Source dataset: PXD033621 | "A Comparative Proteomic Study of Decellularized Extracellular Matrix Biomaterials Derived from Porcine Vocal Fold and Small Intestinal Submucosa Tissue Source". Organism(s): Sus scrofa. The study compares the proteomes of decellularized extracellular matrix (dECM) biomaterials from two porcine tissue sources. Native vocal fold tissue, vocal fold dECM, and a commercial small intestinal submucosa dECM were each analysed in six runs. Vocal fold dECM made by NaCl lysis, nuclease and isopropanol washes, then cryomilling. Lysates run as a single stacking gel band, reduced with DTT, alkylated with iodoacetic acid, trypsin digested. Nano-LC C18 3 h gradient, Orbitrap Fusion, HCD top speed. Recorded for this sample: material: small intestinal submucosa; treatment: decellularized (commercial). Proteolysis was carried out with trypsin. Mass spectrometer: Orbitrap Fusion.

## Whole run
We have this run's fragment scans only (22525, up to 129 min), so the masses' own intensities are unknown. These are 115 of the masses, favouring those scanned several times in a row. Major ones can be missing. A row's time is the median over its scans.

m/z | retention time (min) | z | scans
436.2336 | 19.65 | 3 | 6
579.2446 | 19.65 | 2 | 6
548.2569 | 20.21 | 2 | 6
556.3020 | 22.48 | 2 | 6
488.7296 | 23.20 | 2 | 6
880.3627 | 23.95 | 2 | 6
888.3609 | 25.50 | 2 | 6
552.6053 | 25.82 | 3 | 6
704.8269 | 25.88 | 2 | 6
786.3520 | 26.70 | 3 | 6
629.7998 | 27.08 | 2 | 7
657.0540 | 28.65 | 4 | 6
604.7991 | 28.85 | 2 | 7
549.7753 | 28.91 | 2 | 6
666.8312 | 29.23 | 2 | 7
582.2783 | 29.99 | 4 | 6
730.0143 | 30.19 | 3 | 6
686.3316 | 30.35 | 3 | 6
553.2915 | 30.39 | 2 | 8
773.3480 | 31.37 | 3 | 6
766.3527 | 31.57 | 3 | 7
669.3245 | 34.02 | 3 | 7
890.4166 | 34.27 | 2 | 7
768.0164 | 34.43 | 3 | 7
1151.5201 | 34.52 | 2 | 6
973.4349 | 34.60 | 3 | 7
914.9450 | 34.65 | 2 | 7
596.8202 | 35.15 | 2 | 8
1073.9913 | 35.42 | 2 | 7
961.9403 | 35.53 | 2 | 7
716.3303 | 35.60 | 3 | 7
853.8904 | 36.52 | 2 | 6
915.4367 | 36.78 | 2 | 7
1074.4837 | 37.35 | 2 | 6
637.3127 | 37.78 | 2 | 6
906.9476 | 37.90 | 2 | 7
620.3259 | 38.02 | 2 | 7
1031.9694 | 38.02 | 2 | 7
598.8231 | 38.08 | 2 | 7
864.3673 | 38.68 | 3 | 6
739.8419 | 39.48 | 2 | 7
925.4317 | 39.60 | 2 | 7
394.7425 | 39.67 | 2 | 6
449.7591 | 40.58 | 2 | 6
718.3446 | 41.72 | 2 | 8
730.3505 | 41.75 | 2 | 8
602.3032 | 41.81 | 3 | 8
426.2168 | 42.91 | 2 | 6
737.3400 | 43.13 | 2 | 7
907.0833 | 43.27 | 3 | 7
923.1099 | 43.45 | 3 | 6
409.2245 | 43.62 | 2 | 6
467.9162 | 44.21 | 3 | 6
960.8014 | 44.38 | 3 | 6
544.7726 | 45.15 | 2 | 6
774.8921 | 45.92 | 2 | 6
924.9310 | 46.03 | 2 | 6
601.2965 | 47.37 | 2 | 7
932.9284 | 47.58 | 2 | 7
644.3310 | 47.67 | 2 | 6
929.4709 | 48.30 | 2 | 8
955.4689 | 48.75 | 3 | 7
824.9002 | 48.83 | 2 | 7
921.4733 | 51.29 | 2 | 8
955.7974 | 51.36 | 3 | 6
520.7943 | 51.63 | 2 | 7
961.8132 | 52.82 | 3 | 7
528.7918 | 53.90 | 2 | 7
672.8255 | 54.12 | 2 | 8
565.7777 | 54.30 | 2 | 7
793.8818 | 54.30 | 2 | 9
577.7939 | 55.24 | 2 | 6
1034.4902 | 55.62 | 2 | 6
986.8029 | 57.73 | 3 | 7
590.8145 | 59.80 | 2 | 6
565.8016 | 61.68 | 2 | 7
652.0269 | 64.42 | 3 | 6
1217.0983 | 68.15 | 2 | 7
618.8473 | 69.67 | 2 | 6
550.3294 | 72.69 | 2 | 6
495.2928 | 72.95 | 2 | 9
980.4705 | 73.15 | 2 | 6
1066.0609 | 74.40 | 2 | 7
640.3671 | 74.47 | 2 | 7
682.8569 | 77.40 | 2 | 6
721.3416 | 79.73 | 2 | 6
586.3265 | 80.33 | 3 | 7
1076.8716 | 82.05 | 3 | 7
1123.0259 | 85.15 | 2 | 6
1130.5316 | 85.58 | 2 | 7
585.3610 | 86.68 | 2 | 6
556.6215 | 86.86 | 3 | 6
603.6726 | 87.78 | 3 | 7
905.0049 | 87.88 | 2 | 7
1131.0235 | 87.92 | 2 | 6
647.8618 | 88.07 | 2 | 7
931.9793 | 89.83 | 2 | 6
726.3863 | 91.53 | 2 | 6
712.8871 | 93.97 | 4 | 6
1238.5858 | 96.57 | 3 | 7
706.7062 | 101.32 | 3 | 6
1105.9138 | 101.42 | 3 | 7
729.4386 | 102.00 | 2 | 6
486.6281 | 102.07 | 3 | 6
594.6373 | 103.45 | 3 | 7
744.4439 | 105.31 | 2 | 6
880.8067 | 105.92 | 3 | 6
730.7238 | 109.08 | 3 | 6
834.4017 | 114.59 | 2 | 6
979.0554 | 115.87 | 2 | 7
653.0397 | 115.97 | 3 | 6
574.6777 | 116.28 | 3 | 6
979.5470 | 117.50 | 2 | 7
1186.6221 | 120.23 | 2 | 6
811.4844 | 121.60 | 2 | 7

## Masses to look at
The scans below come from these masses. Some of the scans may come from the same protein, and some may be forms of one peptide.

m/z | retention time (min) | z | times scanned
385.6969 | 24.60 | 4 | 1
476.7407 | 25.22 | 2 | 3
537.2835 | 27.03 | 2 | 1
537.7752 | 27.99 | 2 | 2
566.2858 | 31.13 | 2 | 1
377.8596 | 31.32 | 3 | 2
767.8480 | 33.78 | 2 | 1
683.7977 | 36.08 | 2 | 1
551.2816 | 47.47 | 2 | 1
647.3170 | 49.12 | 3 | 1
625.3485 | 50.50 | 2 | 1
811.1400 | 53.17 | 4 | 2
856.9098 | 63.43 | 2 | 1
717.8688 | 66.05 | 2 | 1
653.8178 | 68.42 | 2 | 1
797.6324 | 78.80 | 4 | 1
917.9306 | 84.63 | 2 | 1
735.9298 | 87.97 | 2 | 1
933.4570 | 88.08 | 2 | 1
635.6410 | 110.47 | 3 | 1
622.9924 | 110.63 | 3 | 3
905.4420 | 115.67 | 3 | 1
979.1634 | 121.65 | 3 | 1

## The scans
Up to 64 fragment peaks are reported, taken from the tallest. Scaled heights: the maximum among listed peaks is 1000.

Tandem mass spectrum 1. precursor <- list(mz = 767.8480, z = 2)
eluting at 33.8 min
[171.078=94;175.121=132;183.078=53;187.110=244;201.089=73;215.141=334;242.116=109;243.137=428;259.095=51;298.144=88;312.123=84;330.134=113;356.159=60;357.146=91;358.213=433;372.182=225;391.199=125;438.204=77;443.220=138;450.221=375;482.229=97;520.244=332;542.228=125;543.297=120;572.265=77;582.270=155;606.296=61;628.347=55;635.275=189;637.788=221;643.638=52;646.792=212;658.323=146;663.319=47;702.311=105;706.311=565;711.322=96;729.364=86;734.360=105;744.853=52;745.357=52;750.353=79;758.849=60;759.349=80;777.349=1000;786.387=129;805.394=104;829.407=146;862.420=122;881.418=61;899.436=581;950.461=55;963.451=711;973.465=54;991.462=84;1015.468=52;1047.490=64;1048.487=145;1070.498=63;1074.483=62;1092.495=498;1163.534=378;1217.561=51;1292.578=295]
Matched peaks:
y_1: 175.12
EA-H2O internal: 183.08
EA internal: 201.09
a_2: 215.14
b_2: 243.14
EE internal: 259.10
EEA-H2O internal: 312.12
EEA internal: 330.13
b_3: 372.18
y_3: 391.20
b_4: 443.22
y_8²⁺: 482.23
y_4: 520.24
b_5: 572.27
y_10²⁺: 582.27
y_5: 635.28
y_11-H2O²⁺: 637.79
y_11²⁺: 646.79
y_12-H2O²⁺: 702.31
y_6: 706.31
precursor-H2O²⁺: 758.85
precursor-NH3²⁺: 759.35
y_7: 777.35
b_7: 829.41
y_8: 963.45
b_9: 1015.47
y_9-H2O: 1074.48
y_9: 1092.50
y_10: 1163.53
y_11: 1292.58
Candidates:
1. LEEAEK[+58.0055]AADESER (confidence 0.75)
2. something unlisted (confidence 0.25)

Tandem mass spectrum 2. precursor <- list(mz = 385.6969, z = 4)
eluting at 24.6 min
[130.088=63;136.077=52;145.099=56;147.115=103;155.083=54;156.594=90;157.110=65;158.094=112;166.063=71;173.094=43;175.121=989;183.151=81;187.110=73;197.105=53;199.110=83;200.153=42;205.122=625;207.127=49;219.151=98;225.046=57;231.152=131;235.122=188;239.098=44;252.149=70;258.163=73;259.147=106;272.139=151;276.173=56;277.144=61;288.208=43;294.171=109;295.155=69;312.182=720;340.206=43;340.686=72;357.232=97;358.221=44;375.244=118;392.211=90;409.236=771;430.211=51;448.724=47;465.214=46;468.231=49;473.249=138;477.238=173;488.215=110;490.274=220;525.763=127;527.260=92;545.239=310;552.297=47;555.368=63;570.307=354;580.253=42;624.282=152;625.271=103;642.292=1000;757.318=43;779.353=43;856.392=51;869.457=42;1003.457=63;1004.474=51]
Matched peaks:
PG internal: 155.08
y_2²⁺: 156.59
y_1-H2O: 157.11
y_1-NH3: 158.09
y_1: 175.12
y_3²⁺: 205.12
PH-CO internal: 207.13
PH internal: 235.12
b_2-H2O: 258.16
b_2-NH3: 259.15
DR internal: 272.14
b_2: 276.17
b_5²⁺: 294.17
y_2-NH3: 295.16
y_2: 312.18
y_5²⁺: 340.69
b_3-H2O: 357.23
b_3-NH3: 358.22
b_3: 375.24
y_3-NH3: 392.21
y_3: 409.24
GTDR internal: 430.21
y_7²⁺: 448.72
y_8-H2O²⁺: 468.23
b_4-NH3: 473.25
y_8²⁺: 477.24
TDRD internal: 488.22
b_4: 490.27
y_9²⁺: 525.76
PGTDR internal: 527.26
PGTDRD internal: 642.29
Candidates:
1. KFVDPGTDRDPHR (confidence 0.99)

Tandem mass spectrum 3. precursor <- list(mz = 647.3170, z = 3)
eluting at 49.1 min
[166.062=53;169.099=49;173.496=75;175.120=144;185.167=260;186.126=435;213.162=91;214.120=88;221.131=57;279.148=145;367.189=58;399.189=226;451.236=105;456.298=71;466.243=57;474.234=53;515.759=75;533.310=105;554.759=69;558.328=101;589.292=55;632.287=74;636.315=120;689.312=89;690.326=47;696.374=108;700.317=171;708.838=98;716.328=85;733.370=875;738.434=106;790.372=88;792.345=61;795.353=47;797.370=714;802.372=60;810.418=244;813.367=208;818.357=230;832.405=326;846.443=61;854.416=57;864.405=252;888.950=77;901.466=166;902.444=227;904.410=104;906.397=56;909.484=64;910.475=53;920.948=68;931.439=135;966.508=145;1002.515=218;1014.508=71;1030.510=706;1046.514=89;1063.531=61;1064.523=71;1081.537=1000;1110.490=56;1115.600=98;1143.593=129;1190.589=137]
Matched peaks:
y_1: 175.12
a_2: 185.17
b_2: 213.16
y_6-CH4SO²⁺: 367.19
y_6²⁺: 399.19
b_8²⁺: 451.24
b_4: 456.30
y_3: 466.24
b_9²⁺: 515.76
y_5-CH4SO: 636.32
y_5: 700.32
y_6-CH4SO: 733.37
b_7: 738.43
y_6: 797.37
y_14-CH4SO²⁺: 832.41
y_14²⁺: 864.41
y_15-CH4SO²⁺: 888.95
b_8: 901.47
y_15²⁺: 920.95
a_9: 1002.52
b_9: 1030.51
a_10: 1115.60
b_10: 1143.59
Candidates:
1. VLSRPNAM[+31.9898]ELPSM[+15.9949]YQR (confidence 0.90)

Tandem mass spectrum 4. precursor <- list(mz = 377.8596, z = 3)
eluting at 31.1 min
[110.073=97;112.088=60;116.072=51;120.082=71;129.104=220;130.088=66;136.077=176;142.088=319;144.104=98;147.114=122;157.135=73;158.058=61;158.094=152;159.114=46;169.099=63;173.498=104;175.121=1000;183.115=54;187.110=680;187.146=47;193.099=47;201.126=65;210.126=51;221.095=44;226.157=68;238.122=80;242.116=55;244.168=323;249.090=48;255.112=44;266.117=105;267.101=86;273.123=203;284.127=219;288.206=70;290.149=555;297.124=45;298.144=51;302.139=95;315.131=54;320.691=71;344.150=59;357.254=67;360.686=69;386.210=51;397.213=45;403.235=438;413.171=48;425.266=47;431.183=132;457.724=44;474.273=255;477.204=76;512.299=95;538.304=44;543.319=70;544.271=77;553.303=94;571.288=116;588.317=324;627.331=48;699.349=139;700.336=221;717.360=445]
Matched peaks:
imm(R-NH3): 112.09
y_1-NH3: 158.09
y_1: 175.12
a_2: 201.13
y_2-NH3: 273.12
y_2: 290.15
DK[+58.0055] internal: 302.14
y_3-NH3: 386.21
b_3-H2O: 397.21
y_3: 403.24
DK[+58.0055]E-H2O internal: 413.17
DK[+58.0055]E internal: 431.18
y_4: 474.27
b_4: 544.27
y_5-NH3: 571.29
y_5: 588.32
y_6-H2O: 699.35
y_6-NH3: 700.34
y_6: 717.36
Candidates:
1. LDK[+58.0055]ENALDR (confidence 0.35)
2. LDK[+58.0055]ENAIDR (confidence 0.35)
3. something unlisted (confidence 0.30)
Leucine and isoleucine cannot be told apart here.

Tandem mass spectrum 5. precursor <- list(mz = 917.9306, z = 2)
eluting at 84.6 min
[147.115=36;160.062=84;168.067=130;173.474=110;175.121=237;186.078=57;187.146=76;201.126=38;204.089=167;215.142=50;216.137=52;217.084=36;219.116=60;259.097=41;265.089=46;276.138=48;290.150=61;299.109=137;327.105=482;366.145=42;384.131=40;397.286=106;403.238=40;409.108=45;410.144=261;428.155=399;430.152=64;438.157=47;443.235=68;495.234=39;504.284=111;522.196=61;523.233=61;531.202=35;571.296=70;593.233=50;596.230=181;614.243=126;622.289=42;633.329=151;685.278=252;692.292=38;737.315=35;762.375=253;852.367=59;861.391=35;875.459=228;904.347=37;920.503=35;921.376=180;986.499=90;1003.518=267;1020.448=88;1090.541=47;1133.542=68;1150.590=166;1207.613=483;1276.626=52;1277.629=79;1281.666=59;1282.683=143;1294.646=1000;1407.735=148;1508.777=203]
Matched peaks:
y_1: 175.12
TI-CO internal: 187.15
IS internal: 201.13
TI internal: 215.14
EE internal: 259.10
M[+31.9898]T internal: 265.09
FQ internal: 276.14
y_2: 290.15
a_2: 299.11
b_2: 327.11
y_3: 403.24
b_3-H2O: 410.14
b_3: 428.16
y_4: 504.28
b_4-H2O: 523.23
y_5: 633.33
y_6: 762.38
y_7: 875.46
y_8-NH3: 986.50
y_8: 1003.52
y_9: 1150.59
y_10: 1207.61
y_11-H2O: 1276.63
y_11-NH3: 1277.63
y_11: 1294.65
y_12: 1407.74
y_13: 1508.78
Candidates:
1. YM[+31.9898]TISGFQIEETIDR (confidence 0.85)
2. something unlisted (confidence 0.15)

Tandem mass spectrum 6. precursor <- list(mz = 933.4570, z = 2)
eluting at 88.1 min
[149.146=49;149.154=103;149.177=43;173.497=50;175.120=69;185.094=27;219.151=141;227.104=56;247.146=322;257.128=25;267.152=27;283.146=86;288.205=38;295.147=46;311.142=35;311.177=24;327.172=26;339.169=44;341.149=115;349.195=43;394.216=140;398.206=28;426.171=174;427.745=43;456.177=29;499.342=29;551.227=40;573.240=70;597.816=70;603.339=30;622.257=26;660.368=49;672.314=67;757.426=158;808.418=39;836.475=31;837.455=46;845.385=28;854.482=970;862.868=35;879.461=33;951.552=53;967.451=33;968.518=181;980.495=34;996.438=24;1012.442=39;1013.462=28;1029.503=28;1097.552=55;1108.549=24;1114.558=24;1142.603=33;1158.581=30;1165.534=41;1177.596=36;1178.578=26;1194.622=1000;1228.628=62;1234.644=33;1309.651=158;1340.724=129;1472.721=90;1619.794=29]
Matched peaks:
y_1: 175.12
a_2: 219.15
PE internal: 227.10
b_2: 247.15
FF-CO internal: 267.15
FY-CO internal: 283.15
y_2: 288.21
FF internal: 295.15
FY internal: 311.14
PPGS internal: 339.17
PEN internal: 341.15
b_3: 394.22
FYD internal: 426.17
y_8²⁺: 427.75
DPEN internal: 456.18
FFYD internal: 573.24
y_11²⁺: 597.82
y_5: 603.34
y_6: 660.37
b_5: 672.31
y_7: 757.43
y_8-H2O: 836.48
y_8-NH3: 837.46
y_8: 854.48
y_9: 968.52
b_8: 1012.44
y_10: 1097.55
y_11-NH3: 1177.60
y_11: 1194.62
y_12: 1309.65
y_13: 1472.72
y_14: 1619.79
Candidates:
1. VFFYDPENPPGSEVLR (confidence 0.99)

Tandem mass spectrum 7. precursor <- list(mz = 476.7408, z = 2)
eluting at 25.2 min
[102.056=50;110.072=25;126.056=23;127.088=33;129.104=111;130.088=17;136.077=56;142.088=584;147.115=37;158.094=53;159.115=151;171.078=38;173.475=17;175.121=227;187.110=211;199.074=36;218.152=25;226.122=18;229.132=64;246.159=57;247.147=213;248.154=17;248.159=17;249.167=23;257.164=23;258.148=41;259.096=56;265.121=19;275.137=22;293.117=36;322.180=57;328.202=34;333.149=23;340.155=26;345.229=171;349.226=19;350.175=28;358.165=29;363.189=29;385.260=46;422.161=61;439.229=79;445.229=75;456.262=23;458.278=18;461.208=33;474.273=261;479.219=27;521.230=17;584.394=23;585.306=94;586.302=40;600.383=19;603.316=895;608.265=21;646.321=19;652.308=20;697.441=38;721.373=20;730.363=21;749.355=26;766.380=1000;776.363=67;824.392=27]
Matched peaks:
imm(E): 102.06
imm(Y): 136.08
y_1-NH3: 158.09
a_1: 159.12
y_1: 175.12
y_2-NH3: 229.13
y_2: 246.16
EE internal: 259.10
YE-CO internal: 265.12
YE internal: 293.12
a_2: 322.18
y_3-NH3: 328.20
b_2-NH3: 333.15
EEV-H2O internal: 340.16
y_3: 345.23
b_2: 350.18
EEV internal: 358.17
YEE internal: 422.16
y_4-H2O: 456.26
b_3-H2O: 461.21
y_4: 474.27
b_3: 479.22
YEEV internal: 521.23
y_5-H2O: 585.31
y_5: 603.32
b_4: 608.27
y_6-NH3: 749.36
y_6: 766.38
Candidates:
1. K[+58.0055]YEEVAR (confidence 0.75)
2. something unlisted (confidence 0.25)

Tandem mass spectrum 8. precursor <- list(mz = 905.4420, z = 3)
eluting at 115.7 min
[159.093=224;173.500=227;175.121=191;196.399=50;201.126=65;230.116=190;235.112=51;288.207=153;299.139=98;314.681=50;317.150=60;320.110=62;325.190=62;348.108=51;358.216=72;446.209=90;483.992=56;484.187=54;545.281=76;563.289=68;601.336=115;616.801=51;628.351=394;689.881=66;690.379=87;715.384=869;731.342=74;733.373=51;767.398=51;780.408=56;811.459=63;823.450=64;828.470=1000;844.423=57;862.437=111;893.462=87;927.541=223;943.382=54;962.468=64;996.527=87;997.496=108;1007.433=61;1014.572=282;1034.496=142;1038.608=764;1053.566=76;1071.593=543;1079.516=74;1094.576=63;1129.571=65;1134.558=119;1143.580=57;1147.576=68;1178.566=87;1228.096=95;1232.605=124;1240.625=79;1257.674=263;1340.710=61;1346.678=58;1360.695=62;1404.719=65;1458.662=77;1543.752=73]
Matched peaks:
imm(W): 159.09
y_1: 175.12
LS internal: 201.13
b_2: 230.12
SF internal: 235.11
y_2: 288.21
b_3-H2O: 299.14
y_5²⁺: 314.68
b_3: 317.15
b_4-H2O: 446.21
b_5-H2O: 545.28
b_5: 563.29
y_5: 628.35
y_6: 715.38
b_7-H2O: 731.34
y_7: 828.47
b_8-H2O: 844.42
b_8: 862.44
y_8: 927.54
y_9: 1014.57
b_10: 1034.50
y_10: 1071.59
b_11-H2O: 1129.57
b_11: 1147.58
y_11: 1257.67
y_12-CH4SO: 1340.71
y_12: 1404.72
Candidates:
1. TQSFVGEIGDLYM[+15.9949]WGSVLSPNEIR (confidence 0.99)

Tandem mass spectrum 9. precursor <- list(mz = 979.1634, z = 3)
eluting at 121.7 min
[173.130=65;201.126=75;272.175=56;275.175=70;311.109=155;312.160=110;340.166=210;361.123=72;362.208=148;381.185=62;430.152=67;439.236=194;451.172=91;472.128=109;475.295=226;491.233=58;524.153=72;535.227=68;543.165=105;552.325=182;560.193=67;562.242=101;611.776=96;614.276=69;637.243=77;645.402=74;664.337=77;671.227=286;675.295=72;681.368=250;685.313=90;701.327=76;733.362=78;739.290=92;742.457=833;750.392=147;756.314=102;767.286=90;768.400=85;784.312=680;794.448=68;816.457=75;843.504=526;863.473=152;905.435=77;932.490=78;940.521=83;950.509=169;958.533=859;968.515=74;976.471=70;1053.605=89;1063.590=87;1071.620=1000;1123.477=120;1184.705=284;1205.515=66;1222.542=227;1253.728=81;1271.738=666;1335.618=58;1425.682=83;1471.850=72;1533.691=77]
Matched peaks:
y_2-NH3: 201.13
y_3: 275.18
b_2: 311.11
PNQ internal: 340.17
C[+58.0055]AQ internal: 361.12
y_4: 362.21
PNQV internal: 439.24
b_3: 472.13
y_5: 475.30
M[+31.9898]C[+58.0055]AQ internal: 524.15
b_4: 543.17
PNQVL internal: 552.33
y_7: 645.40
b_5: 671.23
PNQVLE internal: 681.37
y_8: 742.46
a_6: 756.31
b_6-NH3: 767.29
b_6: 784.31
y_9: 843.50
y_10-H2O: 940.52
y_10: 958.53
y_11-H2O: 1053.61
y_11: 1071.62
b_9: 1123.48
y_12: 1184.71
b_10-NH3: 1205.52
b_10: 1222.54
y_13-H2O: 1253.73
y_13: 1271.74
b_11: 1335.62
y_15: 1471.85
b_13-H2O: 1533.69
Candidates:
1. FM[+31.9898]C[+58.0055]AQLPNQVLESISIIDTPGILSGAK (confidence 0.90)

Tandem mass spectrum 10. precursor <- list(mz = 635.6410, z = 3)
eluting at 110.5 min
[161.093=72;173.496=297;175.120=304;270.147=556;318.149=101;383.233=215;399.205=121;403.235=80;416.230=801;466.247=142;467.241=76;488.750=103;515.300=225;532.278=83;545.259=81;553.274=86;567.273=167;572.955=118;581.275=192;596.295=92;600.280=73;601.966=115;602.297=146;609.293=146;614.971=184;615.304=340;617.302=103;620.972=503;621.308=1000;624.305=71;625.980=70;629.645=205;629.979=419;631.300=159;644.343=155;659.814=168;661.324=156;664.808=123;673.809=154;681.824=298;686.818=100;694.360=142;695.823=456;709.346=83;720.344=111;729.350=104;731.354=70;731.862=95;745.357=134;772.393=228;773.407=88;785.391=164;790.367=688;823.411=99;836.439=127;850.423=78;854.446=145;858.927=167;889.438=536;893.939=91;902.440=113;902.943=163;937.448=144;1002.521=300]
Matched peaks:
a_2: 161.09
y_1: 175.12
b_3-H2O: 318.15
y_4-NH3: 399.21
y_4: 416.23
y_5: 515.30
y_14³⁺: 572.96
y_15³⁺: 601.97
y_15³⁺ isotope: 602.30
precursor-H2O³⁺: 629.65
precursor-NH3³⁺: 629.98
y_6: 644.34
y_12-NH3²⁺: 720.34
y_7: 772.39
y_13²⁺: 785.39
b_7-NH3: 836.44
y_14-NH3²⁺: 850.42
y_14²⁺: 858.93
y_15-NH3²⁺: 893.94
y_15²⁺: 902.44
y_15²⁺ isotope: 902.94
Candidates:
1. TSFIQYLLEQEVPGSR with a calcium ion in place of two protons (+37.947 Da); the site is not settled (confidence 0.90)

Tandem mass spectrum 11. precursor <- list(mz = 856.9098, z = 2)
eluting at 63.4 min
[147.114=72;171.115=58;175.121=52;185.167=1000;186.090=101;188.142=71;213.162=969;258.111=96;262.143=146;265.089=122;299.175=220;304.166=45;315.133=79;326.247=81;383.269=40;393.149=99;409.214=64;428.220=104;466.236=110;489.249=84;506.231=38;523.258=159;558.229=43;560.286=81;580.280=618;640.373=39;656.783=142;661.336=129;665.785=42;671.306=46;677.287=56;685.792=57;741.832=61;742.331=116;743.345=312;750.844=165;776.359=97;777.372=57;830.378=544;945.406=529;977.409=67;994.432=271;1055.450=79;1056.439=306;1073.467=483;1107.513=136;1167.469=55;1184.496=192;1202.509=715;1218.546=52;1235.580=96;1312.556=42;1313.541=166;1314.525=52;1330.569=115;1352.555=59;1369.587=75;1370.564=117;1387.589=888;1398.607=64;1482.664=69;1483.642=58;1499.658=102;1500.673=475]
Matched peaks:
y_1: 147.11
LG internal: 171.12
a_2: 185.17
GQ internal: 186.09
b_2: 213.16
QE internal: 258.11
y_2: 262.14
LGQ internal: 299.18
GQE internal: 315.13
b_3: 326.25
b_4: 383.27
y_3: 409.21
LGQE internal: 428.22
y_4: 466.24
y_5-NH3: 506.23
y_5: 523.26
y_6: 580.28
b_6: 640.37
y_12-H2O²⁺: 656.78
y_12²⁺: 665.79
y_13-NH3²⁺: 685.79
y_14-H2O²⁺: 741.83
y_14-NH3²⁺: 742.33
y_7: 743.35
y_14²⁺: 750.84
y_8: 830.38
y_9: 945.41
y_10-H2O: 1055.45
y_10-NH3: 1056.44
y_10: 1073.47
y_11-H2O: 1184.50
y_11: 1202.51
y_12-H2O: 1312.56
y_12-NH3: 1313.54
y_12: 1330.57
y_13-H2O: 1369.59
y_13-NH3: 1370.56
y_13: 1387.59
y_14-H2O: 1482.66
y_14-NH3: 1483.64
y_14: 1500.67
Candidates:
1. IVLGQEQDSYGGGFDK (confidence 0.99)

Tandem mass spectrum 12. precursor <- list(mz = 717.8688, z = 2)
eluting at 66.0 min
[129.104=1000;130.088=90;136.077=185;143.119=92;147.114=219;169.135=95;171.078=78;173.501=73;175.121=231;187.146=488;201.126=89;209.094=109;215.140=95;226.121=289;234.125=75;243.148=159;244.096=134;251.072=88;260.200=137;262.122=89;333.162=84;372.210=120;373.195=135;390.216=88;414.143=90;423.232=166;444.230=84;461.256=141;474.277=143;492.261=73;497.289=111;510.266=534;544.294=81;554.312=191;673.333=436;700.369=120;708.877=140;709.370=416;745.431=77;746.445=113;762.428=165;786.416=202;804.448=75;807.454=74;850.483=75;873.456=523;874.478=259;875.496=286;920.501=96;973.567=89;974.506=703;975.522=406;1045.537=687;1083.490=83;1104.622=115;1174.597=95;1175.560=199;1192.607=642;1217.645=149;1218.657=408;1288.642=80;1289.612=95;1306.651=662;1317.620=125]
Matched peaks:
y_1-H2O: 129.10
y_1-NH3: 130.09
imm(Y): 136.08
y_1: 147.11
SL internal: 201.13
b_2-NH3: 226.12
NF-CO internal: 234.13
b_2: 243.15
SM[+31.9898] internal: 251.07
y_2: 260.20
NF internal: 262.12
NFA internal: 333.16
b_3-H2O: 372.21
b_3-NH3: 373.20
b_3: 390.22
y_3: 423.23
b_4-NH3: 444.23
b_4: 461.26
y_4: 510.27
b_5-H2O: 544.29
y_5: 673.33
precursor-H2O²⁺: 708.88
precursor-NH3²⁺: 709.37
b_7: 762.43
y_6: 786.42
y_7: 873.46
y_8: 974.51
y_9: 1045.54
y_10-H2O: 1174.60
b_10: 1175.56
y_10: 1192.61
b_11: 1288.64
y_11: 1306.65
Candidates:
1. KNFATSLYSM[+31.9898]IK (confidence 0.90)

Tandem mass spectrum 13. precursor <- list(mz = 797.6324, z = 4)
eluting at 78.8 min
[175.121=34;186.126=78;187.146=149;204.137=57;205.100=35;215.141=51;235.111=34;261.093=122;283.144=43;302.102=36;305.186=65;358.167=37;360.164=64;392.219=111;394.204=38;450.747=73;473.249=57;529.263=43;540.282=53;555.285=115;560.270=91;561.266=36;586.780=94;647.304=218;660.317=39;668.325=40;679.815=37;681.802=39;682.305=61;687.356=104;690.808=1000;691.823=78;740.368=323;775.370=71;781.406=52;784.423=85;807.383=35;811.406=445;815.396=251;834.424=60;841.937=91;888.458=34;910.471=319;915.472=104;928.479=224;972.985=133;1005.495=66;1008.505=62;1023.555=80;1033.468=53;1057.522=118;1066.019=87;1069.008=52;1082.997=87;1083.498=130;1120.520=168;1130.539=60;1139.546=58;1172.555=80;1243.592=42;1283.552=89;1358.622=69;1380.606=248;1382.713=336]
Matched peaks:
y_2-H2O: 186.13
y_2: 204.14
b_2: 205.10
P[+15.9949]M[+15.9949] internal: 261.09
DAD internal: 302.10
y_3: 305.19
LED internal: 358.17
P[+15.9949]M[+15.9949]V internal: 360.16
y_4: 392.22
P[+15.9949]M[+15.9949]VL internal: 473.25
b_10²⁺: 529.26
y_5: 555.29
b_5: 560.27
b_11²⁺: 586.78
b_6: 647.30
b_13²⁺: 679.82
y_7: 740.37
y_15²⁺: 784.42
y_8: 811.41
b_8: 815.40
y_16²⁺: 841.94
y_9: 910.47
y_17²⁺: 915.47
b_9: 928.48
y_18²⁺: 972.99
y_19²⁺: 1008.51
y_10: 1023.56
b_19²⁺: 1033.47
b_10: 1057.52
y_20²⁺: 1066.02
b_20²⁺: 1083.00
b_20²⁺ isotope: 1083.50
y_21²⁺: 1130.54
b_21²⁺: 1139.55
b_11: 1172.56
b_12: 1243.59
b_13: 1358.62
y_13: 1382.71
Candidates:
1. FGAFHSPALEDADFDGKP[+15.9949]M[+15.9949]VLVAGQYSTGK (confidence 0.90)

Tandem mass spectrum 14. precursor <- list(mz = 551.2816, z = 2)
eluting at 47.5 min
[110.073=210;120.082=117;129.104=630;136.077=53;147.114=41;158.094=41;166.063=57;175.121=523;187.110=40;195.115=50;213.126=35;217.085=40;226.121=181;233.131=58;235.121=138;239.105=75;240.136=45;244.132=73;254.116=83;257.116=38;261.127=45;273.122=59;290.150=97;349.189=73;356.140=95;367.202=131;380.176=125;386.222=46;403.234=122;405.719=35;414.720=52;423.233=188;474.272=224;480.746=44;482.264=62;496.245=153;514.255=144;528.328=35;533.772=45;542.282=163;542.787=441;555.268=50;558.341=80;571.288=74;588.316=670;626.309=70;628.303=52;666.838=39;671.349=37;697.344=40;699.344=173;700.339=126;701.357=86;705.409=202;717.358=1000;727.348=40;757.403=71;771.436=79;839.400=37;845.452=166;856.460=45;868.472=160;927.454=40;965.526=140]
Matched peaks:
y_1-NH3: 158.09
y_1: 175.12
b_2-H2O: 239.11
DK internal: 244.13
b_2: 257.12
y_2-NH3: 273.12
y_2: 290.15
b_3-H2O: 367.20
y_3: 403.23
y_7-NH3²⁺: 414.72
y_7²⁺: 423.23
y_4: 474.27
y_8²⁺: 480.75
b_4-H2O: 496.25
b_4: 514.26
precursor-H2O²⁺: 542.28
y_5-NH3: 571.29
y_5: 588.32
b_5: 628.30
b_6: 699.34
y_6-NH3: 700.34
y_6: 717.36
y_7: 845.45
b_8: 927.45
Candidates:
1. [+27.9949]-LDKENALDR (confidence 0.45)
2. [+27.9949]-LDKENAIDR (confidence 0.45)
Leucine and isoleucine cannot be told apart here.

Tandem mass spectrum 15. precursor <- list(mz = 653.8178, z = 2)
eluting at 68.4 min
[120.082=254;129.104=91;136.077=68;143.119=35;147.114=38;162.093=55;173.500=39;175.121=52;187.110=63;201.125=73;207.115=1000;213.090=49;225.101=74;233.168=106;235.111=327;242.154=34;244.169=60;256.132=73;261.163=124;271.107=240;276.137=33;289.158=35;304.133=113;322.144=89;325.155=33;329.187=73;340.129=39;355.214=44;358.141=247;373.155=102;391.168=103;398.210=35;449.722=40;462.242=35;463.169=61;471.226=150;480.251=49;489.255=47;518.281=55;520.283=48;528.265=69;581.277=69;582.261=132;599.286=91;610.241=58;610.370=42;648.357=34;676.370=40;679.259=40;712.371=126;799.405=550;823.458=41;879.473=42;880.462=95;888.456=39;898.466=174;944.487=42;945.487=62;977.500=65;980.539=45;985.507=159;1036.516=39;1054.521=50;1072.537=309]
Matched peaks:
imm(F): 120.08
SV internal: 187.11
SL internal: 201.13
a_2: 207.12
SH internal: 225.10
b_2: 235.11
LQ internal: 242.15
y_2: 271.11
b_3-H2O: 304.13
b_3: 322.14
SLQ internal: 329.19
y_3-H2O: 340.13
y_3: 358.14
b_4-H2O: 391.17
y_4: 471.23
y_10-NH3²⁺: 528.27
y_5-H2O: 581.28
y_5-NH3: 582.26
y_5: 599.29
y_6: 712.37
y_7: 799.41
y_8-H2O: 880.46
y_8: 898.47
y_9: 985.51
y_10-H2O: 1054.52
y_10: 1072.54
Candidates:
1. SFSSVSLQLSHD (confidence 0.99)

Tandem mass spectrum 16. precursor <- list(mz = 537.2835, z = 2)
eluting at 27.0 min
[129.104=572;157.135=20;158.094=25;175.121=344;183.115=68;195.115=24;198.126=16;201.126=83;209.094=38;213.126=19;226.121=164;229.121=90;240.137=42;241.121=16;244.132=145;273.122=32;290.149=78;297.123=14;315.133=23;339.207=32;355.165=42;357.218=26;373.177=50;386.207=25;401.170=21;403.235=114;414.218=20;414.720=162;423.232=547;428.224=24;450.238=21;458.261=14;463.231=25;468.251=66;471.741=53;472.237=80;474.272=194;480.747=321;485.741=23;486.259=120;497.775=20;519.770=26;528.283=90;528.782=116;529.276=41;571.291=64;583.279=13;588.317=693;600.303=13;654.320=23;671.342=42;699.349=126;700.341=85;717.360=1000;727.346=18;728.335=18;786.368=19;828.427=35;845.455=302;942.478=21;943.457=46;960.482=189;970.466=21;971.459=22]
Matched peaks:
y_1-NH3: 158.09
y_1: 175.12
a_2: 201.13
b_2: 229.12
DK internal: 244.13
y_2-NH3: 273.12
y_2: 290.15
ENA-H2O internal: 297.12
ENA internal: 315.13
b_3-H2O: 339.21
DKE-H2O internal: 355.17
b_3: 357.22
DKE internal: 373.18
y_3-NH3: 386.21
y_3: 403.24
y_7-NH3²⁺: 414.72
y_7²⁺: 423.23
b_4-H2O: 468.25
y_8-H2O²⁺: 471.74
y_8-NH3²⁺: 472.24
y_4: 474.27
y_8²⁺: 480.75
b_4: 486.26
precursor-H2O²⁺: 528.28
precursor-H2O²⁺ isotope: 528.78
y_5-NH3: 571.29
b_5-NH3: 583.28
y_5: 588.32
b_5: 600.30
b_6-NH3: 654.32
b_6: 671.34
y_6-H2O: 699.35
y_6: 717.36
y_7-NH3: 828.43
y_7: 845.46
y_8-H2O: 942.48
y_8-NH3: 943.46
y_8: 960.48
Candidates:
1. LDKENALDR (confidence 0.50)
2. LDKENAIDR (confidence 0.50)
Leucine and isoleucine cannot be told apart here.

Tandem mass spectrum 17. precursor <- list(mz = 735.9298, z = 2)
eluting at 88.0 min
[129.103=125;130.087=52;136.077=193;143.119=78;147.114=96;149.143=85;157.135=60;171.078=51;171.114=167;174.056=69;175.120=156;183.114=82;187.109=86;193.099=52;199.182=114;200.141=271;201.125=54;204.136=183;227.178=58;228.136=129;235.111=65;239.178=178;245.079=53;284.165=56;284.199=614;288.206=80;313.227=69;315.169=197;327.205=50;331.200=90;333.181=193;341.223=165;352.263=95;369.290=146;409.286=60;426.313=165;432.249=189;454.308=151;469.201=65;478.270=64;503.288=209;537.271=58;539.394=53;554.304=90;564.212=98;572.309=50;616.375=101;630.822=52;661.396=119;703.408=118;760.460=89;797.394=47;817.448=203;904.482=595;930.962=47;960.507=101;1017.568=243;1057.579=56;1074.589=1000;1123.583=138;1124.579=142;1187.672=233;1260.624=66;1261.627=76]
Matched peaks:
y_1-H2O: 129.10
y_1-NH3: 130.09
a_2: 143.12
y_1: 147.11
b_2: 171.11
LS-H2O internal: 183.11
y_2-NH3: 187.11
LL-CO internal: 199.18
LS internal: 201.13
y_2: 204.14
LL internal: 227.18
b_3: 284.20
y_3-H2O: 315.17
y_3: 333.18
GLLG internal: 341.22
a_5: 426.31
y_4: 432.25
b_5: 454.31
y_5: 503.29
y_6: 616.38
y_7: 703.41
y_8: 817.45
y_9: 904.48
y_10: 1017.57
y_11: 1074.59
y_12: 1187.67
Candidates:
1. LGLLGLSNSLAVEGK (confidence 0.99)

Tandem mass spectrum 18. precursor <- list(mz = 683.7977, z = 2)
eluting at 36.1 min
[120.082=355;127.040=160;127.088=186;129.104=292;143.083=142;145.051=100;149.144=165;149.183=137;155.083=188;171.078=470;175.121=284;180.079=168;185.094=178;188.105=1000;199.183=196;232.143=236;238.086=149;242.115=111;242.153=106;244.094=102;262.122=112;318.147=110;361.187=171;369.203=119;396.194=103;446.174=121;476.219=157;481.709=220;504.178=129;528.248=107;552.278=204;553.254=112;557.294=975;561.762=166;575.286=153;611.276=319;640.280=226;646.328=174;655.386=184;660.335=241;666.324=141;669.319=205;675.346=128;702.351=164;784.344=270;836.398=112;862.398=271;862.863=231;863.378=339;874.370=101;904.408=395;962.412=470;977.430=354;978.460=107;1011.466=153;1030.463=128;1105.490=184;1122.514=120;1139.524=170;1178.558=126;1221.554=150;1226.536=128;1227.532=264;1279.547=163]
Matched peaks:
imm(F): 120.08
y_1: 175.12
y_2: 232.14
b_2: 262.12
y_3: 361.19
y_4: 476.22
y_10²⁺: 553.25
y_5: 575.29
y_6: 646.33
y_8: 862.40
b_8-NH3: 874.37
y_9: 977.43
y_10: 1105.49
Candidates:
1. FNQDSEAVDEGR (confidence 0.99)

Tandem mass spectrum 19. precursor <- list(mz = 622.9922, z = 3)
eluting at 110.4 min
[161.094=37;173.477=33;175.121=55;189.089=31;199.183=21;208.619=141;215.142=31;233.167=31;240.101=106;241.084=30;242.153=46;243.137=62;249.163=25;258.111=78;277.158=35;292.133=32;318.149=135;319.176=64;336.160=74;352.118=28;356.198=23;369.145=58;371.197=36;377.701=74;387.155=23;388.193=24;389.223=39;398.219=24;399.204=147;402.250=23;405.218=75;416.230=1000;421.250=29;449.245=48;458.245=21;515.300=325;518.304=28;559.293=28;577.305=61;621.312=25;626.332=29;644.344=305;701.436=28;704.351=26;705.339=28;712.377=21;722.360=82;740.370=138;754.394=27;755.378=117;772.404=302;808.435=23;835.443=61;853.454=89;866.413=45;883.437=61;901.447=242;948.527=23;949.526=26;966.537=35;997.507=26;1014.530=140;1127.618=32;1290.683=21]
Against scan 10, the neutral mass is about 37.95 Da lighter. Recurring here: that scan's y_1, y_4, y_5, y_6 and y_7.
Matched peaks:
a_2: 161.09
y_1: 175.12
b_2: 189.09
y_4²⁺: 208.62
LE-CO internal: 215.14
EQ-H2O internal: 240.10
IQ internal: 242.15
LE internal: 243.14
YL-CO internal: 249.16
EQ internal: 258.11
YL internal: 277.16
QY internal: 292.13
b_3-H2O: 318.15
y_3: 319.18
b_3: 336.16
EQE-H2O internal: 369.15
LEQ internal: 371.20
y_7-H2O²⁺: 377.70
EQE internal: 387.16
FIQ internal: 389.22
y_4-H2O: 398.22
y_4-NH3: 399.20
IQY internal: 405.22
y_4: 416.23
a_4: 421.25
b_4: 449.25
y_5: 515.30
IQYL internal: 518.30
b_5-H2O: 559.29
b_5: 577.31
y_6-H2O: 626.33
y_6: 644.34
a_6: 712.38
b_6-H2O: 722.36
b_6: 740.37
y_7-H2O: 754.39
y_7-NH3: 755.38
y_7: 772.40
b_7-H2O: 835.44
b_7: 853.45
y_8-H2O: 883.44
y_8: 901.45
b_8-H2O: 948.53
b_8-H2O isotope: 949.53
b_8: 966.54
y_9-NH3: 997.51
y_9: 1014.53
y_10: 1127.62
y_11: 1290.68
Candidates:
1. TSFIQYLLEQEVPGSR (confidence 0.99)

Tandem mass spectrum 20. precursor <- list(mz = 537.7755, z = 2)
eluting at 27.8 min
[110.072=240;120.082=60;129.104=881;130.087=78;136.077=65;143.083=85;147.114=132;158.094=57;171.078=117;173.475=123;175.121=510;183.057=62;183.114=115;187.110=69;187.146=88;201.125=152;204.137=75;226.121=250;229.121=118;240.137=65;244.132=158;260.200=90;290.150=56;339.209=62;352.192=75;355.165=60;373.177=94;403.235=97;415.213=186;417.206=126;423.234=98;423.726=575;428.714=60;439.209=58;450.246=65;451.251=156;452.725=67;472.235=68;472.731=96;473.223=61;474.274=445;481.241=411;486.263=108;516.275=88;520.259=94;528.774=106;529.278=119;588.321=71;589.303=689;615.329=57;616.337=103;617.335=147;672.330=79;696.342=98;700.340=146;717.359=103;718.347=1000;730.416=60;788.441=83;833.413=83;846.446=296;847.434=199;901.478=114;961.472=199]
Matched peaks:
y_1-NH3: 158.09
y_1: 175.12
a_2: 201.13
b_2: 229.12
DK internal: 244.13
y_2: 290.15
b_3-H2O: 339.21
DKE-H2O internal: 355.17
DKE internal: 373.18
y_3: 403.24
y_7-NH3²⁺: 415.21
y_7²⁺: 423.73
y_8-H2O²⁺: 472.24
y_8-NH3²⁺: 472.73
y_4: 474.27
y_8²⁺: 481.24
b_4: 486.26
precursor-H2O²⁺: 528.77
precursor-H2O²⁺ isotope: 529.28
y_5: 589.30
b_6: 672.33
y_6-H2O: 700.34
y_6: 718.35
y_7: 846.45
y_8: 961.47
Candidates:
1. LDKEN[+0.9840]ALDR (confidence 0.50)
2. LDKEN[+0.9840]AIDR (confidence 0.50)
Leucine and isoleucine cannot be told apart here.

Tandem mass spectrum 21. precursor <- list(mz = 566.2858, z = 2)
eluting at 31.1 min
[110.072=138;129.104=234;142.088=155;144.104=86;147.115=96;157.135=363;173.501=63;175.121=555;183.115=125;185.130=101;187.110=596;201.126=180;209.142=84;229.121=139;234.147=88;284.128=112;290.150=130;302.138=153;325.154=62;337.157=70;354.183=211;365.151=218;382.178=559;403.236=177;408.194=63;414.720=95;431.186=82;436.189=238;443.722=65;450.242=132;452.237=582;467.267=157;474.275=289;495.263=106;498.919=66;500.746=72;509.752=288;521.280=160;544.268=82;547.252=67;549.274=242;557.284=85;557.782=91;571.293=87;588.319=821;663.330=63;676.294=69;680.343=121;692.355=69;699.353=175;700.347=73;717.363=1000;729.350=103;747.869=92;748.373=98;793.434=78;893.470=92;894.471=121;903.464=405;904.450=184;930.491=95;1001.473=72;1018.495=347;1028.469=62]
Matched peaks:
AL-CO internal: 157.14
y_1: 175.12
AL internal: 185.13
a_2: 201.13
b_2: 229.12
y_2: 290.15
DK[+58.0055] internal: 302.14
y_3: 403.24
DK[+58.0055]E internal: 431.19
y_7-NH3²⁺: 443.72
y_7²⁺: 452.24
y_4: 474.28
y_8-H2O²⁺: 500.75
y_8²⁺: 509.75
b_4: 544.27
precursor-H2O²⁺: 557.28
precursor-NH3²⁺: 557.78
y_5-NH3: 571.29
y_5: 588.32
y_6-H2O: 699.35
y_6: 717.36
b_6: 729.35
y_7: 903.46
y_8-NH3: 1001.47
y_8: 1018.50
Candidates:
1. LDK[+58.0055]ENALDR (confidence 0.35)
2. LDK[+58.0055]ENAIDR (confidence 0.35)
3. something unlisted (confidence 0.30)
Leucine and isoleucine cannot be told apart here.

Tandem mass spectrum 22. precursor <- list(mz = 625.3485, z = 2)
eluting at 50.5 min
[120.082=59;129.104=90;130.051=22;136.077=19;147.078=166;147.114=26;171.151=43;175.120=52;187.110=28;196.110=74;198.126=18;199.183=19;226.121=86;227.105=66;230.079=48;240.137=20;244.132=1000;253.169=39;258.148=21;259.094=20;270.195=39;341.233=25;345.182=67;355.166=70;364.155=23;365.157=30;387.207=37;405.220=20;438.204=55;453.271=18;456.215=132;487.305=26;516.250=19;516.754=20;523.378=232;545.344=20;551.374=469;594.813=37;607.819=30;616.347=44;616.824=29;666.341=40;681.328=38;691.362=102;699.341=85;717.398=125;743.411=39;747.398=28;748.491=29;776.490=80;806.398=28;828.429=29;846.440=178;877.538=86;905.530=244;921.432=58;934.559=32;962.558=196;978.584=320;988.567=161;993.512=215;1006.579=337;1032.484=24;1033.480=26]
Matched peaks:
y_1-NH3: 130.05
y_1: 147.08
y_2-H2O: 226.12
y_2-NH3: 227.11
y_2: 244.13
b_2-NH3: 253.17
b_2: 270.20
b_3: 341.23
y_3: 345.18
PQE internal: 355.17
b_8²⁺: 453.27
y_4-H2O: 456.22
a_5: 523.38
b_5: 551.37
precursor-H2O²⁺: 616.35
y_6-H2O: 681.33
y_6: 699.34
a_7: 748.49
b_7: 776.49
a_8: 877.54
b_8: 905.53
a_9: 978.58
b_9-H2O: 988.57
b_9: 1006.58
Candidates:
1. LRAPIPQETPQ (confidence 0.99)

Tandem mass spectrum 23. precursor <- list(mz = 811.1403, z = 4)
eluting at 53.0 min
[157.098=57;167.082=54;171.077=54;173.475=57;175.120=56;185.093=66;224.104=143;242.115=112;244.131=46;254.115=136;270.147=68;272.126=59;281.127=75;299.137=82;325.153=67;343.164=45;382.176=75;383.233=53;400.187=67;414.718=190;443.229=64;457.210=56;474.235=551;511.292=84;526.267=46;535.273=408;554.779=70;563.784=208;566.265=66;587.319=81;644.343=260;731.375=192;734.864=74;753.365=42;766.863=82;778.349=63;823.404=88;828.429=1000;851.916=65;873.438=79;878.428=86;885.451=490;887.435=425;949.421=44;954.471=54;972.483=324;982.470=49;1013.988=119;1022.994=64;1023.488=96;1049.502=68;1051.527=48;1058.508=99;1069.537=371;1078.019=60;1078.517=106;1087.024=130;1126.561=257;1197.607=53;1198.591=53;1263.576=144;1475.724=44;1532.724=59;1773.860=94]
Matched peaks: none
Candidates: no peptide assigned

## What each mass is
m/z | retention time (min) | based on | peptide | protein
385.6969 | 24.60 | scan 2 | KFVDPGTDRDPHR | CAV2
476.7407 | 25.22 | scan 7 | K[+58.0055]YEEVAR (uncertain) | TPM1 (or a close relative), if the peptide is right
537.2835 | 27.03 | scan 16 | LDKENALDR (I or L uncertain) | TPM1 (or a close relative)
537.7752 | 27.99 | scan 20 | LDKEN[+0.9840]ALDR (I or L uncertain) | TPM1 (or a close relative)
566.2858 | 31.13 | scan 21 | LDK[+58.0055]ENALDR (only a guess) | TPM1 (or a close relative), if the peptide is right
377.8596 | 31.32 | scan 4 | LDK[+58.0055]ENALDR (only a guess) | TPM1 (or a close relative), if the peptide is right
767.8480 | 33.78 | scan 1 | LEEAEK[+58.0055]AADESER (uncertain) | TPM1 (or a close relative), if the peptide is right
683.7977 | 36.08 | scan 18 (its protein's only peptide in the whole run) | FNQDSEAVDEGR | ATE1 (rests on one peptide)
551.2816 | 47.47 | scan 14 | [+27.9949]-LDKENALDR (I or L uncertain) | TPM1 (or a close relative)
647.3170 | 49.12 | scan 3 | VLSRPNAM[+31.9898]ELPSM[+15.9949]YQR | PHB2
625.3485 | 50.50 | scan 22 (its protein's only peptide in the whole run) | LRAPIPQETPQ | Myosin-11 (A0A8D0WL37) (rests on one peptide)
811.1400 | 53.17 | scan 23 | not assigned | -
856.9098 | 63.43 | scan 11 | IVLGQEQDSYGGGFDK | APCS
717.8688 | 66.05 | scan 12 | KNFATSLYSM[+31.9898]IK | ANXA5
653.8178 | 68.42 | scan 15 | SFSSVSLQLSHD | CAV2
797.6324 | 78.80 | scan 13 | FGAFHSPALEDADFDGKP[+15.9949]M[+15.9949]VLVAGQYSTGK | EHD2
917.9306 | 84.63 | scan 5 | YM[+31.9898]TISGFQIEETIDR | ANXA5
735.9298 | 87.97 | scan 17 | LGLLGLSNSLAVEGK | Peroxisomal multifunctional enzyme type 2 (A0A8D1VGU5)
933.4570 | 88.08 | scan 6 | VFFYDPENPPGSEVLR | PON1
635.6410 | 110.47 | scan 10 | TSFIQYLLEQEVPGSR with a calcium ion in place of two protons (+37.947 Da); the site is not settled | EHD2
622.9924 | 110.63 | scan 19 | TSFIQYLLEQEVPGSR | EHD2
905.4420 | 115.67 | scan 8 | TQSFVGEIGDLYM[+15.9949]WGSVLSPNEIR | APCS
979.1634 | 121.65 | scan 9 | FM[+31.9898]C[+58.0055]AQLPNQVLESISIIDTPGILSGAK | EHD2

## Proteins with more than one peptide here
- Scans 2 and 15: 2 peptides of Caveolin-2 (CAV2, Q2QLE2). These scans cover residues 32-44 and 151-162 of its 162 residues.
- Scans 5 and 12: 2 peptides of Annexin (ANXA5, A0A8D0QF74). These scans cover residues 213-227 and 290-301 of its 321 residues.
- Scans 8 and 11: 2 peptides of Serum amyloid P-component (APCS, O19063). These scans cover residues 150-189 of its 224 residues.
- Scans 9, 10, 13 and 19: 3 peptides of EH domain containing 2 (EHD2, A0A8D0QZ29). These scans cover residues 42-87 and 136-162 of its 543 residues.